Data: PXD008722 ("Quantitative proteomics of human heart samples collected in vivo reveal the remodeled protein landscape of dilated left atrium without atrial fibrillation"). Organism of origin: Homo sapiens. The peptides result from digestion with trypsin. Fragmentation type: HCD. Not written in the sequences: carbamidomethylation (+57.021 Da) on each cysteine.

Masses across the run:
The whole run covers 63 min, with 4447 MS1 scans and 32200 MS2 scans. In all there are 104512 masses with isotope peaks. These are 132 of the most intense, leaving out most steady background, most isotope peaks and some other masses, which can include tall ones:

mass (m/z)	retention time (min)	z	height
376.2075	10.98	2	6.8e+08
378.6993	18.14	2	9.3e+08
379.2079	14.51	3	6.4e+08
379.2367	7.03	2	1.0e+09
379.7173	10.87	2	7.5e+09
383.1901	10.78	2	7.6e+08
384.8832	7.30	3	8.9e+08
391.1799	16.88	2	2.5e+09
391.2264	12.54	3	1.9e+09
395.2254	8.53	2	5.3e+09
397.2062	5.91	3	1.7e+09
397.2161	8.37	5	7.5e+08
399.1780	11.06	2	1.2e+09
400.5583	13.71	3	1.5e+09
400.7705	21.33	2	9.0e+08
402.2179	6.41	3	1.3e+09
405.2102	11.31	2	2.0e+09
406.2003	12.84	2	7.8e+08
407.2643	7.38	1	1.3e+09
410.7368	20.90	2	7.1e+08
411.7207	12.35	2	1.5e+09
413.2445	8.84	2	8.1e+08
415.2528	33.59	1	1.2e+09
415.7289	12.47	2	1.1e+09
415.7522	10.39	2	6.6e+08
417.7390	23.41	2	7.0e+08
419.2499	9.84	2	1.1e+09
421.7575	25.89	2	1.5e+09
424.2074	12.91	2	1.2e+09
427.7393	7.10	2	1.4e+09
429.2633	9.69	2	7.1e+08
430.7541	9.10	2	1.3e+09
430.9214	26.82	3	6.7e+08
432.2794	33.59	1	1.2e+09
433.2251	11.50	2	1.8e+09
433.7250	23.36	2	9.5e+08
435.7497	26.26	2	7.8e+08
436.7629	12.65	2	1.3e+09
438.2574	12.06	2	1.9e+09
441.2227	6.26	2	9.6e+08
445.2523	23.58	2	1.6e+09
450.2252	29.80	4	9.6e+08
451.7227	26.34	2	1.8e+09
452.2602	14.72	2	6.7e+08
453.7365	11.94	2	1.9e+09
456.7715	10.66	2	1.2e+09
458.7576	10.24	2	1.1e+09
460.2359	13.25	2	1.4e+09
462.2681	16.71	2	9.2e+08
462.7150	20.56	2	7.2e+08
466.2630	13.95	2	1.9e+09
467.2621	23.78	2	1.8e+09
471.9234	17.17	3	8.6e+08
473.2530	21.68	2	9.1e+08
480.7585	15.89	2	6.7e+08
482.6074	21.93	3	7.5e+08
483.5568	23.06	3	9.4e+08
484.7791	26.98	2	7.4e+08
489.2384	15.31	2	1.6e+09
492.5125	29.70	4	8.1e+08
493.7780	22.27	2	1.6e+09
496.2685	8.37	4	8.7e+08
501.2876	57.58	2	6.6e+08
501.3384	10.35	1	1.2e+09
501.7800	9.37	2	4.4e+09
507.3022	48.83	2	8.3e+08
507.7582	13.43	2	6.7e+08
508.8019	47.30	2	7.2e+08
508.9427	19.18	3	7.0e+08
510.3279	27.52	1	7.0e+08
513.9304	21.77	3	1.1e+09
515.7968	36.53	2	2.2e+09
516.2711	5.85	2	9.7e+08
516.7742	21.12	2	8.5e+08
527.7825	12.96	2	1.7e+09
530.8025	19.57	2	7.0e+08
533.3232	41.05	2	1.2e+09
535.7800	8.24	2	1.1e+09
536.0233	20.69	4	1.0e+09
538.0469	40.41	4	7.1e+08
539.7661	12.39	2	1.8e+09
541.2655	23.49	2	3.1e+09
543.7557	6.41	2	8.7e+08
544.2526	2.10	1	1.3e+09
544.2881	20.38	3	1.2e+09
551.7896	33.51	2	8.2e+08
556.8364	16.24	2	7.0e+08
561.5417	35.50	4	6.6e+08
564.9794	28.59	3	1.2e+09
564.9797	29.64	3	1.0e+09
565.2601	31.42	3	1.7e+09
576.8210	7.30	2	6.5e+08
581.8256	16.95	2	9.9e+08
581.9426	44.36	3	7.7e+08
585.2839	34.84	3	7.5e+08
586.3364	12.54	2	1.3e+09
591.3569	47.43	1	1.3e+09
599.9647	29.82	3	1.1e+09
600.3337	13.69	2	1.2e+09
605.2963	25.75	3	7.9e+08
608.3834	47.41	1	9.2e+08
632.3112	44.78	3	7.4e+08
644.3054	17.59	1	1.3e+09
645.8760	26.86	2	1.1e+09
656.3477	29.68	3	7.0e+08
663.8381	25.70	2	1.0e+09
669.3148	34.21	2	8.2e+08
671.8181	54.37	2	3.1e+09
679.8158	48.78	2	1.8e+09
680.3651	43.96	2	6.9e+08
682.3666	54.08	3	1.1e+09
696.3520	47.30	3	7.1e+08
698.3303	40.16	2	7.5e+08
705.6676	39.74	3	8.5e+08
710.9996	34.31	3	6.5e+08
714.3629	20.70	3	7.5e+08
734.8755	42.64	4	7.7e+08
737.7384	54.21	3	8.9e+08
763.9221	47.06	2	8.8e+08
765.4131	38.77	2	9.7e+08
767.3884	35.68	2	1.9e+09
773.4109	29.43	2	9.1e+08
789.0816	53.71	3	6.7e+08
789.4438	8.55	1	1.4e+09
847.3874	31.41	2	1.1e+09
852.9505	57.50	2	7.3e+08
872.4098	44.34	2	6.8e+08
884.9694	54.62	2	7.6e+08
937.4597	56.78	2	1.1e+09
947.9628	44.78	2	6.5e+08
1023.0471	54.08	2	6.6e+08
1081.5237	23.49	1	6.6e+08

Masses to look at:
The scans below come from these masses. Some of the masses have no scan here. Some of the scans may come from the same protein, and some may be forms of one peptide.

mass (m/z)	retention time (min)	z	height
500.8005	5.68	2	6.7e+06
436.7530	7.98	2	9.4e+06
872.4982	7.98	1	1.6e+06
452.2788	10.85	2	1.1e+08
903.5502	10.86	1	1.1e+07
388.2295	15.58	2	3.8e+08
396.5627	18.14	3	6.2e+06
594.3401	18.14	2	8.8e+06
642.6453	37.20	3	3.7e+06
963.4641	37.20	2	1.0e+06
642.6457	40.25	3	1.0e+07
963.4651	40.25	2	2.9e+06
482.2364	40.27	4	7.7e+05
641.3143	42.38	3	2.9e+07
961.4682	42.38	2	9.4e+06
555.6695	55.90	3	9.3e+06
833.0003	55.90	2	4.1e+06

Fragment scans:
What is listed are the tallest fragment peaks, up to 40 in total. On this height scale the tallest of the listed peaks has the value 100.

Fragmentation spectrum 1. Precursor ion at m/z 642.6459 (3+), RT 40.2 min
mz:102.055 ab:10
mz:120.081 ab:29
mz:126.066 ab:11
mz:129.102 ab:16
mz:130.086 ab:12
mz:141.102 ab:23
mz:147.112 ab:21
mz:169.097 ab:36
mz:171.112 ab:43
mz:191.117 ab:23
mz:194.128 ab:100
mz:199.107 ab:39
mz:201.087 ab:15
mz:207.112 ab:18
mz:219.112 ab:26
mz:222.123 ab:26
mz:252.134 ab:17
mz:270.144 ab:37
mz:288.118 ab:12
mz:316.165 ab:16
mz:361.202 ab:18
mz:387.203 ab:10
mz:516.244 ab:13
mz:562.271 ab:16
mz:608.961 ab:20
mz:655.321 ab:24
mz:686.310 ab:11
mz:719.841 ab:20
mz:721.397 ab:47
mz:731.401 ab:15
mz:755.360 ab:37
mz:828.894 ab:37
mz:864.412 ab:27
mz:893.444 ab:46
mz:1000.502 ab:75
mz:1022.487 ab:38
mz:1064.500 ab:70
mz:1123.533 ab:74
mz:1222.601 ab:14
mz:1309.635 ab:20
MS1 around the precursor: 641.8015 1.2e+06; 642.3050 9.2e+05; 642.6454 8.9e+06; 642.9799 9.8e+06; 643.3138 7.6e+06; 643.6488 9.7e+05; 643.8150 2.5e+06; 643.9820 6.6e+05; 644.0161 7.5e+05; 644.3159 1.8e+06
Fragment ions:
* 102.055 = imm. E
* 120.081 = imm. F
* 129.102 = y1-18
* 130.086 = y1-17
* 141.102 = internal PA-28
* 147.112 = y1
* 169.097 = internal PA
* 171.112 = a2
* 191.117 = internal AF-28
* 199.107 = b2
* 201.087 = internal AE
* 219.112 = internal AF
* 252.134 = b3-18
* 270.144 = b3
* 288.118 = internal AES
* 316.165 = internal PAF
* 361.202 = y5(2+)
* 387.203 = internal PAFA
* 516.244 = internal PAFAE
* 562.271 = y9(2+)
* 608.961 = y16(3+)
* 655.321 = y11(2+)
* 686.310 = b7-18
* 719.841 = y12(2+)
* 721.397 = y5
* 755.360 = y13(2+)
* 828.894 = y14(2+)
* 864.412 = y15(2+)
* 893.444 = y7
* 1022.487 = y8
* 1123.533 = y9
* 1222.601 = y10
* 1309.635 = y11
Top candidate: TPAFAESVTEGDVRW(+3.99)EK
Confidence: 0.85

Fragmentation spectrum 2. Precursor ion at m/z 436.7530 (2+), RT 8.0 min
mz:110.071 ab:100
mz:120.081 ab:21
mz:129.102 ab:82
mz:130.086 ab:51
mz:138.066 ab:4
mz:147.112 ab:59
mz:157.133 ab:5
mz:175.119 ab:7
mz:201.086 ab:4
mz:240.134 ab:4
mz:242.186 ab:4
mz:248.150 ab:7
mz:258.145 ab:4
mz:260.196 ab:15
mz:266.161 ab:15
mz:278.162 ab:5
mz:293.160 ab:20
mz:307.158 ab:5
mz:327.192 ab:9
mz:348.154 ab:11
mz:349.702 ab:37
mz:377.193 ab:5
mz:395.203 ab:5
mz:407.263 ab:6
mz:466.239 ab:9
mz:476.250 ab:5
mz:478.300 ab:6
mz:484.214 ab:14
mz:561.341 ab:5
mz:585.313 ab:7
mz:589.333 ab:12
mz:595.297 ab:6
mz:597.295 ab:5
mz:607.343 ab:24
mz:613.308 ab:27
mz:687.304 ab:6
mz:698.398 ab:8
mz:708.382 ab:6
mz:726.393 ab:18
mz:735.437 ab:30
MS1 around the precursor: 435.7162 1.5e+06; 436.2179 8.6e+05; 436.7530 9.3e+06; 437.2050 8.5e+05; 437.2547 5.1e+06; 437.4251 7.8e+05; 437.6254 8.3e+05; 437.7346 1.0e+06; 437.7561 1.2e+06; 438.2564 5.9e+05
Fragment ions:
* 110.071 = imm. H
* 120.081 = imm. F
* 129.102 = y1-18
* 130.086 = y1-17
* 147.112 = y1
* 201.086 = internal EA
* 240.134 = internal KE-18
* 242.186 = y2-18
* 248.150 = b2-18
* 258.145 = internal KE
* 260.196 = y2
* 266.161 = b2
* 307.158 = b5(2+)
* 348.154 = internal EAF
* 377.193 = b3-18
* 395.203 = b3
* 407.263 = y3
* 466.239 = b4
* 476.250 = internal KEAF
* 478.300 = y4
* 585.313 = a5
* 589.333 = y5-18
* 595.297 = b5-18
* 607.343 = y5
* 613.308 = b5
* 698.398 = a6
* 708.382 = b6-18
* 726.393 = b6
* 735.437 = y6
Top candidate: HKEAFLK
Confidence: 0.99

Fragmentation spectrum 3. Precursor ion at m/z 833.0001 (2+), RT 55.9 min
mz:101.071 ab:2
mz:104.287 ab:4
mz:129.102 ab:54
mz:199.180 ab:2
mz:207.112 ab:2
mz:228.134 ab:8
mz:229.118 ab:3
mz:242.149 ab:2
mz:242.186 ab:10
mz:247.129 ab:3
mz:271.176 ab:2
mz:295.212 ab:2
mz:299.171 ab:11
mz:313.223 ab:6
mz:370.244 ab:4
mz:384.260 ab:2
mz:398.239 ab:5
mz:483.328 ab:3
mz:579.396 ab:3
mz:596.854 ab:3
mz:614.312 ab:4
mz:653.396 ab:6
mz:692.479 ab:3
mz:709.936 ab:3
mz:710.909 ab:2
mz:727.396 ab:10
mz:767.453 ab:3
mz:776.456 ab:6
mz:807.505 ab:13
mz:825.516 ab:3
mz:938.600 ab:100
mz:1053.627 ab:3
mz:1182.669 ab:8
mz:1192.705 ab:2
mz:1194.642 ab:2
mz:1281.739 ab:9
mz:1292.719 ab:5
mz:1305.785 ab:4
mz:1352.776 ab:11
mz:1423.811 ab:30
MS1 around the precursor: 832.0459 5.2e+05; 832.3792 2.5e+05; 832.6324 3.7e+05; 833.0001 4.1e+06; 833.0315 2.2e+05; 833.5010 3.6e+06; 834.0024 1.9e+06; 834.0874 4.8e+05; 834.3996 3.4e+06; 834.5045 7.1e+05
Fragment ions:
* 229.118 = y2-18
* 242.149 = internal AAV
* 242.186 = b2
* 247.129 = y2
* 271.176 = internal KAA
* 295.212 = b3-18
* 313.223 = b3
* 370.244 = internal KAAV
* 384.260 = b4
* 483.328 = b5
* 579.396 = internal PRVLL
* 596.854 = b11(2+)
* 653.396 = b12(2+)
* 692.479 = internal PRVLLL
* 709.936 = b13(2+)
* 727.396 = b7
* 767.453 = b14(2+)
* 776.456 = y14(2+)
* 938.600 = y8
* 1053.627 = y9
* 1182.669 = y10
* 1192.705 = b11
* 1281.739 = y11
* 1305.785 = b12
* 1352.776 = y12
* 1423.811 = y13
Top candidate: IKAAVEDPRVLLLDL
Confidence: 0.99

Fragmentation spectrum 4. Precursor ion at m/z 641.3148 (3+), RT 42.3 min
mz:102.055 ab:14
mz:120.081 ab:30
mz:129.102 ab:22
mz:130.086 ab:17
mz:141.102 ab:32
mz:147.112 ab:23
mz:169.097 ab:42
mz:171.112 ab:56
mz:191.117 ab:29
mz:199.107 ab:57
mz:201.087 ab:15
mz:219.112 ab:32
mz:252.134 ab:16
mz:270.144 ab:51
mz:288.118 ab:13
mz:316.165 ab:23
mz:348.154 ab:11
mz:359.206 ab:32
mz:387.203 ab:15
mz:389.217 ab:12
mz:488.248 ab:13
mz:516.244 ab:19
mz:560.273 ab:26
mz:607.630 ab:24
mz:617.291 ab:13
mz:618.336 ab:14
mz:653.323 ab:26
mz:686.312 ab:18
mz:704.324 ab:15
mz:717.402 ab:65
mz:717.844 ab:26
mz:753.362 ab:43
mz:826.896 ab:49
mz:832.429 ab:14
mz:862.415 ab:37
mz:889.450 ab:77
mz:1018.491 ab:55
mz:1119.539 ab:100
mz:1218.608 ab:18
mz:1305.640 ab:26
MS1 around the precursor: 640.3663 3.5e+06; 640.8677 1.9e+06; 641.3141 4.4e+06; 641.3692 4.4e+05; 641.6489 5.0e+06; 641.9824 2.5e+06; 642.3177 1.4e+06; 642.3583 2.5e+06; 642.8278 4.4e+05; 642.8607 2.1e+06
Against scan 1, the neutral mass is about 3.99 Da lighter. Recurring here: that scan's b2, b3 and y1. Shifted by that mass, divided by the ion's charge: scan 1's y5 to 717.402, y5(2+) to 359.206, y7 to 889.450, y8 to 1018.491, y9 to 1119.539.
Fragment ions:
* 102.055 = imm. E
* 120.081 = imm. F
* 129.102 = y1-18
* 130.086 = y1-17
* 141.102 = internal PA-28
* 147.112 = y1
* 169.097 = internal PA
* 171.112 = a2
* 191.117 = internal AF-28
* 199.107 = b2
* 201.087 = internal AE
* 219.112 = internal AF
* 252.134 = b3-18
* 270.144 = b3
* 288.118 = internal AES
* 316.165 = internal PAF
* 348.154 = internal FAE
* 359.206 = y5(2+)
* 387.203 = internal PAFA
* 488.248 = b5
* 516.244 = internal PAFAE
* 560.273 = y9(2+)
* 607.630 = y16(3+)
* 617.291 = b6
* 618.336 = y4
* 653.323 = y11(2+)
* 686.312 = b7-18
* 704.324 = b7
* 717.402 = y5
* 717.844 = y12(2+)
* 753.362 = y13(2+)
* 826.896 = y14(2+)
* 832.429 = y6
* 862.415 = y15(2+)
* 889.450 = y7
* 1018.491 = y8
* 1119.539 = y9
* 1218.608 = y10
* 1305.640 = y11
Top candidate: TPAFAESVTEGDVRWEK
Confidence: 0.98

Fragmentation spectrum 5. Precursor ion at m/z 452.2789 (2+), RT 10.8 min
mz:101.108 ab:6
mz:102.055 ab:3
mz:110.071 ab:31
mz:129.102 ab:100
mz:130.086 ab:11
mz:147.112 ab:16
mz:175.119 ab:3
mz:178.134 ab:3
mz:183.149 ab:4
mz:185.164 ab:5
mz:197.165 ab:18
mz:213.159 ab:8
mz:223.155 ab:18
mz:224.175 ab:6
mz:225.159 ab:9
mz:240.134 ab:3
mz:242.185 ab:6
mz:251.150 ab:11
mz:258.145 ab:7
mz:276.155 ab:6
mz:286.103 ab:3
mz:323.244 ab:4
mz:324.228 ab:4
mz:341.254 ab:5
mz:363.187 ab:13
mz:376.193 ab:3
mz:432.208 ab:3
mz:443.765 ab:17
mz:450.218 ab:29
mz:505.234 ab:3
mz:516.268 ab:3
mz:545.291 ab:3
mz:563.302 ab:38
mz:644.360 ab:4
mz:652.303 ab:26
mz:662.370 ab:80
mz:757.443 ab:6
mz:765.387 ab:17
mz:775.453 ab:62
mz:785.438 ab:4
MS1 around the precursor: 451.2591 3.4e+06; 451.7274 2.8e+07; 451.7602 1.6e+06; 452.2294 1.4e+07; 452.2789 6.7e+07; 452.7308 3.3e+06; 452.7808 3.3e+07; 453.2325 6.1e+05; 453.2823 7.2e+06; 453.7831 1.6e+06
Fragment ions:
* 101.108 = a1
* 102.055 = imm. E
* 129.102 = y1-18
* 130.086 = y1-17
* 147.112 = y1
* 185.164 = internal LV-28
* 213.159 = internal LV
* 224.175 = b2-18
* 225.159 = b2-17
* 242.185 = b2
* 258.145 = y2-18
* 276.155 = y2
* 323.244 = b3-18
* 324.228 = b3-17
* 341.254 = b3
* 363.187 = y3
* 432.208 = y4-18
* 443.765 = precursor-17(2+)
* 450.218 = y4
* 545.291 = y5-18
* 563.302 = y5
* 644.360 = y6-18
* 662.370 = y6
* 757.443 = b7
* 775.453 = y7
Top candidate: KLVLSSEK
Confidence: 0.99

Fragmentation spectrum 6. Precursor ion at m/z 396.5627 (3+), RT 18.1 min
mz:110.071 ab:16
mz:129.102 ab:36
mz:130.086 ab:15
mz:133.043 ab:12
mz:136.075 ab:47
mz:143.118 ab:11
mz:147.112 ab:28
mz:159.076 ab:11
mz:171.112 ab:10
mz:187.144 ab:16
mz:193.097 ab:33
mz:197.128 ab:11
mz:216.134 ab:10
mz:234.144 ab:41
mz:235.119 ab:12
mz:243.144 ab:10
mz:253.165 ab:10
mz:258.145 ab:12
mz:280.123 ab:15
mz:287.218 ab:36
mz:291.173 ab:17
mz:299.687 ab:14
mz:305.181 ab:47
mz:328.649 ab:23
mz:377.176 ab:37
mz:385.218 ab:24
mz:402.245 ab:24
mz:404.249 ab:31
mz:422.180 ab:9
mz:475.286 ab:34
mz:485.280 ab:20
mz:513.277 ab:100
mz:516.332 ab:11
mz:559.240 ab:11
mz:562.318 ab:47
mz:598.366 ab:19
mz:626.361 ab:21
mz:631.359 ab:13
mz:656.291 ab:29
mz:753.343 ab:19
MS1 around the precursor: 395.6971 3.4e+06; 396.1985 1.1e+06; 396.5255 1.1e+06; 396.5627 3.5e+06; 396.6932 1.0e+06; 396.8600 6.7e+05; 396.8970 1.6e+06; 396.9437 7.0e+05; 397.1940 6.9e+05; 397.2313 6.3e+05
Fragment ions:
* 129.102 = y1-18
* 130.086 = y1-17
* 143.118 = internal AV-28
* 147.112 = y1
* 159.076 = internal SA
* 171.112 = internal AV
* 216.134 = y2-18
* 234.144 = y2
* 253.165 = b2-17
* 258.145 = internal SAV
* 305.181 = y3
* 385.218 = b3
* 404.249 = y4
* 475.286 = y5
* 485.280 = a4
* 513.277 = b4
* 562.318 = y6
* 598.366 = a5
* 626.361 = b5
Top candidate: IRDQLSAVASK
Confidence: 0.99
Further peaks fit a co-eluting peptide: GYTLPPHCSR, charge 3, m/z 396.53; its peaks: y3 422.180, y4 559.240, y5 656.291, y6 753.343

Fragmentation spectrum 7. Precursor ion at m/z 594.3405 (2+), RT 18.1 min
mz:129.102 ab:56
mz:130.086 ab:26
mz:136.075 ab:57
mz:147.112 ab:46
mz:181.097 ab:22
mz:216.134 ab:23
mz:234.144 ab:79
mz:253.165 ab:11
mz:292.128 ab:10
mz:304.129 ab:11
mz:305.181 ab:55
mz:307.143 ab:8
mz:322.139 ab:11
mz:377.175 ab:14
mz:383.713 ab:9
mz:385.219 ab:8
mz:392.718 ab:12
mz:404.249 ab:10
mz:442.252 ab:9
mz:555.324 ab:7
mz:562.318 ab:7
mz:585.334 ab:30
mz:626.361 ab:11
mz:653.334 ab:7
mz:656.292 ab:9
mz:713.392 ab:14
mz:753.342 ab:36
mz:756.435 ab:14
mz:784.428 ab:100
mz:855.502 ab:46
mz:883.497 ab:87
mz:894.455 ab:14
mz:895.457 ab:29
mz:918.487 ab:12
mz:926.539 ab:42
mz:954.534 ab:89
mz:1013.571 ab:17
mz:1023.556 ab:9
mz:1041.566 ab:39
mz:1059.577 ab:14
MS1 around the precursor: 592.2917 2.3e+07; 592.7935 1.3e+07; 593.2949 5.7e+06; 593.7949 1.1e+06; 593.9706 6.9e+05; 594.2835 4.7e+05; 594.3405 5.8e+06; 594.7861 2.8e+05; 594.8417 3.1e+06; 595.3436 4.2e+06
Same neutral mass as scan 6, in a different charge state and at about the same time. Shared peaks include scan 6's b3, b5, y1, y2, y3, y4 and y6.
Fragment ions:
* 129.102 = y1-18
* 130.086 = y1-17
* 147.112 = y1
* 216.134 = y2-18
* 234.144 = y2
* 253.165 = b2-17
* 305.181 = y3
* 383.713 = b7-18(2+)
* 385.219 = b3
* 392.718 = b7(2+)
* 404.249 = y4
* 442.252 = b8(2+)
* 562.318 = y6
* 585.334 = precursor-18(2+)
* 626.361 = b5
* 713.392 = b6
* 756.435 = a7
* 784.428 = b7
* 855.502 = a8
* 883.497 = b8
* 918.487 = y9
* 926.539 = a9
* 954.534 = b9
* 1013.571 = a10
* 1023.556 = b10-18
* 1041.566 = b10
Top candidate: IRDQLSAVASK
Confidence: 0.99

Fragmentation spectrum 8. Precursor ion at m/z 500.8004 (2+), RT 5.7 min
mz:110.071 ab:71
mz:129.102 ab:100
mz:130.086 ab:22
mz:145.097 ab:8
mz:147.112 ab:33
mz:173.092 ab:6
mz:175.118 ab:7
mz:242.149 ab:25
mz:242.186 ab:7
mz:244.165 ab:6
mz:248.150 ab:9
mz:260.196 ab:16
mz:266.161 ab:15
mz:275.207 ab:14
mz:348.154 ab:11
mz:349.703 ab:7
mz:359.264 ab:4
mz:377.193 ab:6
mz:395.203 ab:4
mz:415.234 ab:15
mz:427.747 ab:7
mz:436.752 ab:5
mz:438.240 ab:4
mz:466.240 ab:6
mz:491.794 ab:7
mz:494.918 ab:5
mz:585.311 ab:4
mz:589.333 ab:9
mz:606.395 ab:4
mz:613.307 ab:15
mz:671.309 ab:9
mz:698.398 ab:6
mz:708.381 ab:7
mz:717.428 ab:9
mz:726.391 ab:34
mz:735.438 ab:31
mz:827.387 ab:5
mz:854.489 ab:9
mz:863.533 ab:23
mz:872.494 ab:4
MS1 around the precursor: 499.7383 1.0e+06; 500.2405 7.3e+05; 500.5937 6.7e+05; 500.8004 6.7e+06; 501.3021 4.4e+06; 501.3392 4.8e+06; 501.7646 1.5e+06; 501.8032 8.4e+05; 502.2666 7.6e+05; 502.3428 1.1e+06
Against scan 2, the neutral mass is about 128.09 Da heavier. The peaks in common include scan 2's b2, b3, b4, b5, b6 and y1. Moved by the same mass: scan 2's y4 to 606.395 (y5 here), y5 to 735.438 (y6 here), y6 to 863.533 (y7 here).
Fragment ions:
* 110.071 = imm. H
* 129.102 = y1-18
* 130.086 = y1-17
* 147.112 = y1
* 242.186 = internal LK
* 248.150 = b2-18
* 266.161 = b2
* 275.207 = y2
* 348.154 = internal EAF
* 377.193 = b3-18
* 395.203 = b3
* 427.747 = b7(2+)
* 466.240 = b4
* 491.794 = precursor-18(2+)
* 585.311 = a5
* 606.395 = y5
* 613.307 = b5
* 698.398 = a6
* 708.381 = b6-18
* 717.428 = y6-18
* 726.391 = b6
* 735.438 = y6
* 854.489 = b7
* 863.533 = y7
Top candidate: HKEAFLKK
Confidence: 0.99

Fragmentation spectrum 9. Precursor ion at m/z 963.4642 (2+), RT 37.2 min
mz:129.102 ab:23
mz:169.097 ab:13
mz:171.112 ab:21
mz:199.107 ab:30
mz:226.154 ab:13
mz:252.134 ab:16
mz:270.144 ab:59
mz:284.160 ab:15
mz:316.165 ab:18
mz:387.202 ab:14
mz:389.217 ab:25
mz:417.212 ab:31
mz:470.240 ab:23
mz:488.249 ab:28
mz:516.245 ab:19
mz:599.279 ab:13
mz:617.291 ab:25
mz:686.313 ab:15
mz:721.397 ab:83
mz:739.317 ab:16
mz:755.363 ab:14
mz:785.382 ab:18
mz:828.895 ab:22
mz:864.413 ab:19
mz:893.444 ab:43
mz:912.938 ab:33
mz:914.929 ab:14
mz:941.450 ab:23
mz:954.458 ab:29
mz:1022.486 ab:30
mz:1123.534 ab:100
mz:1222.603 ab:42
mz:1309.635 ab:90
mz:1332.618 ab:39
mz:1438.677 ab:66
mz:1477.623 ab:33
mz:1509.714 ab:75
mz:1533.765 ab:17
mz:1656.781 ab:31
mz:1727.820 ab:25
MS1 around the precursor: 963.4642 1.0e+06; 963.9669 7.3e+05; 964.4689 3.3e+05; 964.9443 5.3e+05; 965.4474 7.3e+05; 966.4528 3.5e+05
The same neutral mass as scan 1, in a different charge state, but 3 min earlier. Shared peaks include that scan's y7, y8, y9, y10, y11, y13(2+), y14(2+) and y15(2+).
Fragment ions:
* 129.102 = y1-18
* 169.097 = internal PA
* 171.112 = a2
* 199.107 = b2
* 252.134 = b3-18
* 270.144 = b3
* 316.165 = internal PAF
* 387.202 = internal PAFA
* 389.217 = a4
* 417.212 = b4
* 470.240 = b5-18
* 488.249 = b5
* 516.245 = internal PAFAE
* 599.279 = b6-18
* 617.291 = b6
* 686.313 = b7-18
* 721.397 = y5
* 755.363 = y13(2+)
* 785.382 = b8-18
* 828.895 = y14(2+)
* 864.413 = y15(2+)
* 893.444 = y7
* 912.938 = y16(2+)
* 954.458 = precursor-18(2+)
* 1022.486 = y8
* 1123.534 = y9
* 1222.603 = y10
* 1309.635 = y11
* 1438.677 = y12
* 1509.714 = y13
* 1656.781 = y14
* 1727.820 = y15
Top candidate: TPAFAESVTEGDVRW(+3.99)EK
Confidence: 0.85

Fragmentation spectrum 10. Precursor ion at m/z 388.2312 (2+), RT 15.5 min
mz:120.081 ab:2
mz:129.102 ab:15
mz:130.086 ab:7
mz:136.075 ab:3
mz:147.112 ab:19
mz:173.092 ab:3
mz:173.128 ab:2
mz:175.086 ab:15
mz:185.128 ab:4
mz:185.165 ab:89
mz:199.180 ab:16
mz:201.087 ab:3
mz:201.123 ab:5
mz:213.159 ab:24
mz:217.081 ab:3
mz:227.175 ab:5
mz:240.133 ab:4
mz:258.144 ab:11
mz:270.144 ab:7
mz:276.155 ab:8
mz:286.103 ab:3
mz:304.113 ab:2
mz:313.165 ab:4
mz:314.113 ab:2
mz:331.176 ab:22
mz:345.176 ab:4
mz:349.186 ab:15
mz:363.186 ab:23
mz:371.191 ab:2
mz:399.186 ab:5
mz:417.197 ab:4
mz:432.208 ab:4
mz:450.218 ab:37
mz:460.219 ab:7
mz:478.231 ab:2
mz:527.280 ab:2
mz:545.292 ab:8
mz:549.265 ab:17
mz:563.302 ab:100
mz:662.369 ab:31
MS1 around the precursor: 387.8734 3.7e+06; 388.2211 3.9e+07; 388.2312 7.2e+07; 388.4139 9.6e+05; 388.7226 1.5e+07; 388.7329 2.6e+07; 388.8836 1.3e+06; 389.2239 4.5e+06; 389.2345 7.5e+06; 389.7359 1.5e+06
Compared with scan 5, the neutral mass is about 128.10 Da lighter. Shared peaks include that scan's y1, y2, y3, y4, y5 and y6. Shifted by that mass: that scan's b3 to 213.159 (b2 here).
Fragment ions:
* 129.102 = y1-18
* 130.086 = y1-17
* 147.112 = y1
* 173.128 = internal LS-28
* 185.165 = a2
* 201.123 = internal LS
* 213.159 = b2
* 217.081 = internal SE
* 258.144 = y2-18
* 276.155 = y2
* 286.103 = internal SSE-18
* 304.113 = internal SSE
* 345.176 = y3-18
* 363.186 = y3
* 417.197 = internal LSSE
* 432.208 = y4-18
* 450.218 = y4
* 545.292 = y5-18
* 563.302 = y5
* 662.369 = y6
Top candidate: LVLSSEK
Confidence: 0.99

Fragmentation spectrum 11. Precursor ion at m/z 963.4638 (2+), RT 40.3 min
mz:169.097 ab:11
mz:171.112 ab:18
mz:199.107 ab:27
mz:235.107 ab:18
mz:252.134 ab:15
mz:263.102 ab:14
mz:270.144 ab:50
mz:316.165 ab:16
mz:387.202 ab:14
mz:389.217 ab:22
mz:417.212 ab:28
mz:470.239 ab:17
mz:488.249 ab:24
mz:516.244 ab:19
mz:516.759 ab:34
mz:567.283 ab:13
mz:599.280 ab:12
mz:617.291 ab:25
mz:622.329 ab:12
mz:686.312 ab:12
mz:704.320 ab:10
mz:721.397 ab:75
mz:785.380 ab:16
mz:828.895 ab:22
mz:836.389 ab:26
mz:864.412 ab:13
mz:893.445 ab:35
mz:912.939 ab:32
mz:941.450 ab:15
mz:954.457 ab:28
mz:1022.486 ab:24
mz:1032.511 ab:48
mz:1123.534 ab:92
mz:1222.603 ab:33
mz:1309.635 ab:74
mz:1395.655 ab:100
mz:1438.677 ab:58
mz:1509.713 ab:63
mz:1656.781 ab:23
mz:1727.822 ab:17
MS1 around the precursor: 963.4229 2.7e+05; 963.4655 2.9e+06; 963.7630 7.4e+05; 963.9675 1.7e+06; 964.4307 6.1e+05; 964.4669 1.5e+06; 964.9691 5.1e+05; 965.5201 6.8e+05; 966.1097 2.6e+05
Same precursor as scan 9, but 3 min later. Shared peaks include that scan's y11, y12, y13, y14, y14(2+), y15, y15(2+) and y16(2+).
Fragment ions:
* 169.097 = internal PA
* 171.112 = a2
* 199.107 = b2
* 252.134 = b3-18
* 270.144 = b3
* 316.165 = internal PAF
* 387.202 = internal PAFA
* 389.217 = a4
* 417.212 = b4
* 470.239 = b5-18
* 488.249 = b5
* 516.244 = internal PAFAE
* 599.280 = b6-18
* 617.291 = b6
* 622.329 = y4
* 686.312 = b7-18
* 704.320 = b7
* 721.397 = y5
* 785.380 = b8-18
* 828.895 = y14(2+)
* 864.412 = y15(2+)
* 893.445 = y7
* 912.939 = y16(2+)
* 954.457 = precursor-18(2+)
* 1022.486 = y8
* 1123.534 = y9
* 1222.603 = y10
* 1309.635 = y11
* 1438.677 = y12
* 1509.713 = y13
* 1656.781 = y14
* 1727.822 = y15
Top candidate: TPAFAESVTEGDVRW(+3.99)EK
Confidence: 0.85

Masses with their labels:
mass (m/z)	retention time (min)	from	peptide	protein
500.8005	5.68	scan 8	HKEAFLKK	DLST
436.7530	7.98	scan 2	HKEAFLK	DLST
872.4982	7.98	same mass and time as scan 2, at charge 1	HKEAFLK	DLST
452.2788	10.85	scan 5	KLVLSSEK	C3 (or a close relative)
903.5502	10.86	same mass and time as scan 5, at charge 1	KLVLSSEK	C3 (or a close relative)
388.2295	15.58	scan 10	LVLSSEK	C3 (or a close relative)
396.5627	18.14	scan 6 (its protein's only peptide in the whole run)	IRDQLSAVASK	COMMD9 (rests on one peptide)
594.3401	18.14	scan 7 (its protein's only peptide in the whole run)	IRDQLSAVASK	COMMD9 (rests on one peptide)
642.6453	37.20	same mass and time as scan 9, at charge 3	TPAFAESVTEGDVRW(+3.99)EK	DLST
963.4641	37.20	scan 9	TPAFAESVTEGDVRW(+3.99)EK	DLST
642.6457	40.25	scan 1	TPAFAESVTEGDVRW(+3.99)EK	DLST
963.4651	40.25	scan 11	TPAFAESVTEGDVRW(+3.99)EK	DLST
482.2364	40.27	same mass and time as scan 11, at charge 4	TPAFAESVTEGDVRW(+3.99)EK	DLST
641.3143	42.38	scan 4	TPAFAESVTEGDVRWEK	DLST
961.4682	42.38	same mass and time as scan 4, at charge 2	TPAFAESVTEGDVRWEK	DLST
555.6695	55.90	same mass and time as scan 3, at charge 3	IKAAVEDPRVLLLDL	DLST
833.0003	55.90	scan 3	IKAAVEDPRVLLLDL	DLST

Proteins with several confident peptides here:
- Scans 1, 2, 3, 4, 8, 9 and 11: 4 peptides of Dihydrolipoyllysine-residue succinyltransferase component of 2-oxoglutarate dehydrogenase complex, mitochondrial (DLST, P36957). These scans cover residues 75-91, 266-273 and 439-453 of its 453 residues.
- Scans 5 and 10: 2 peptides of Complement C3 (C3, P01024). These scans cover residues 66-73 of its 1663 residues. Each could also come from a close relative.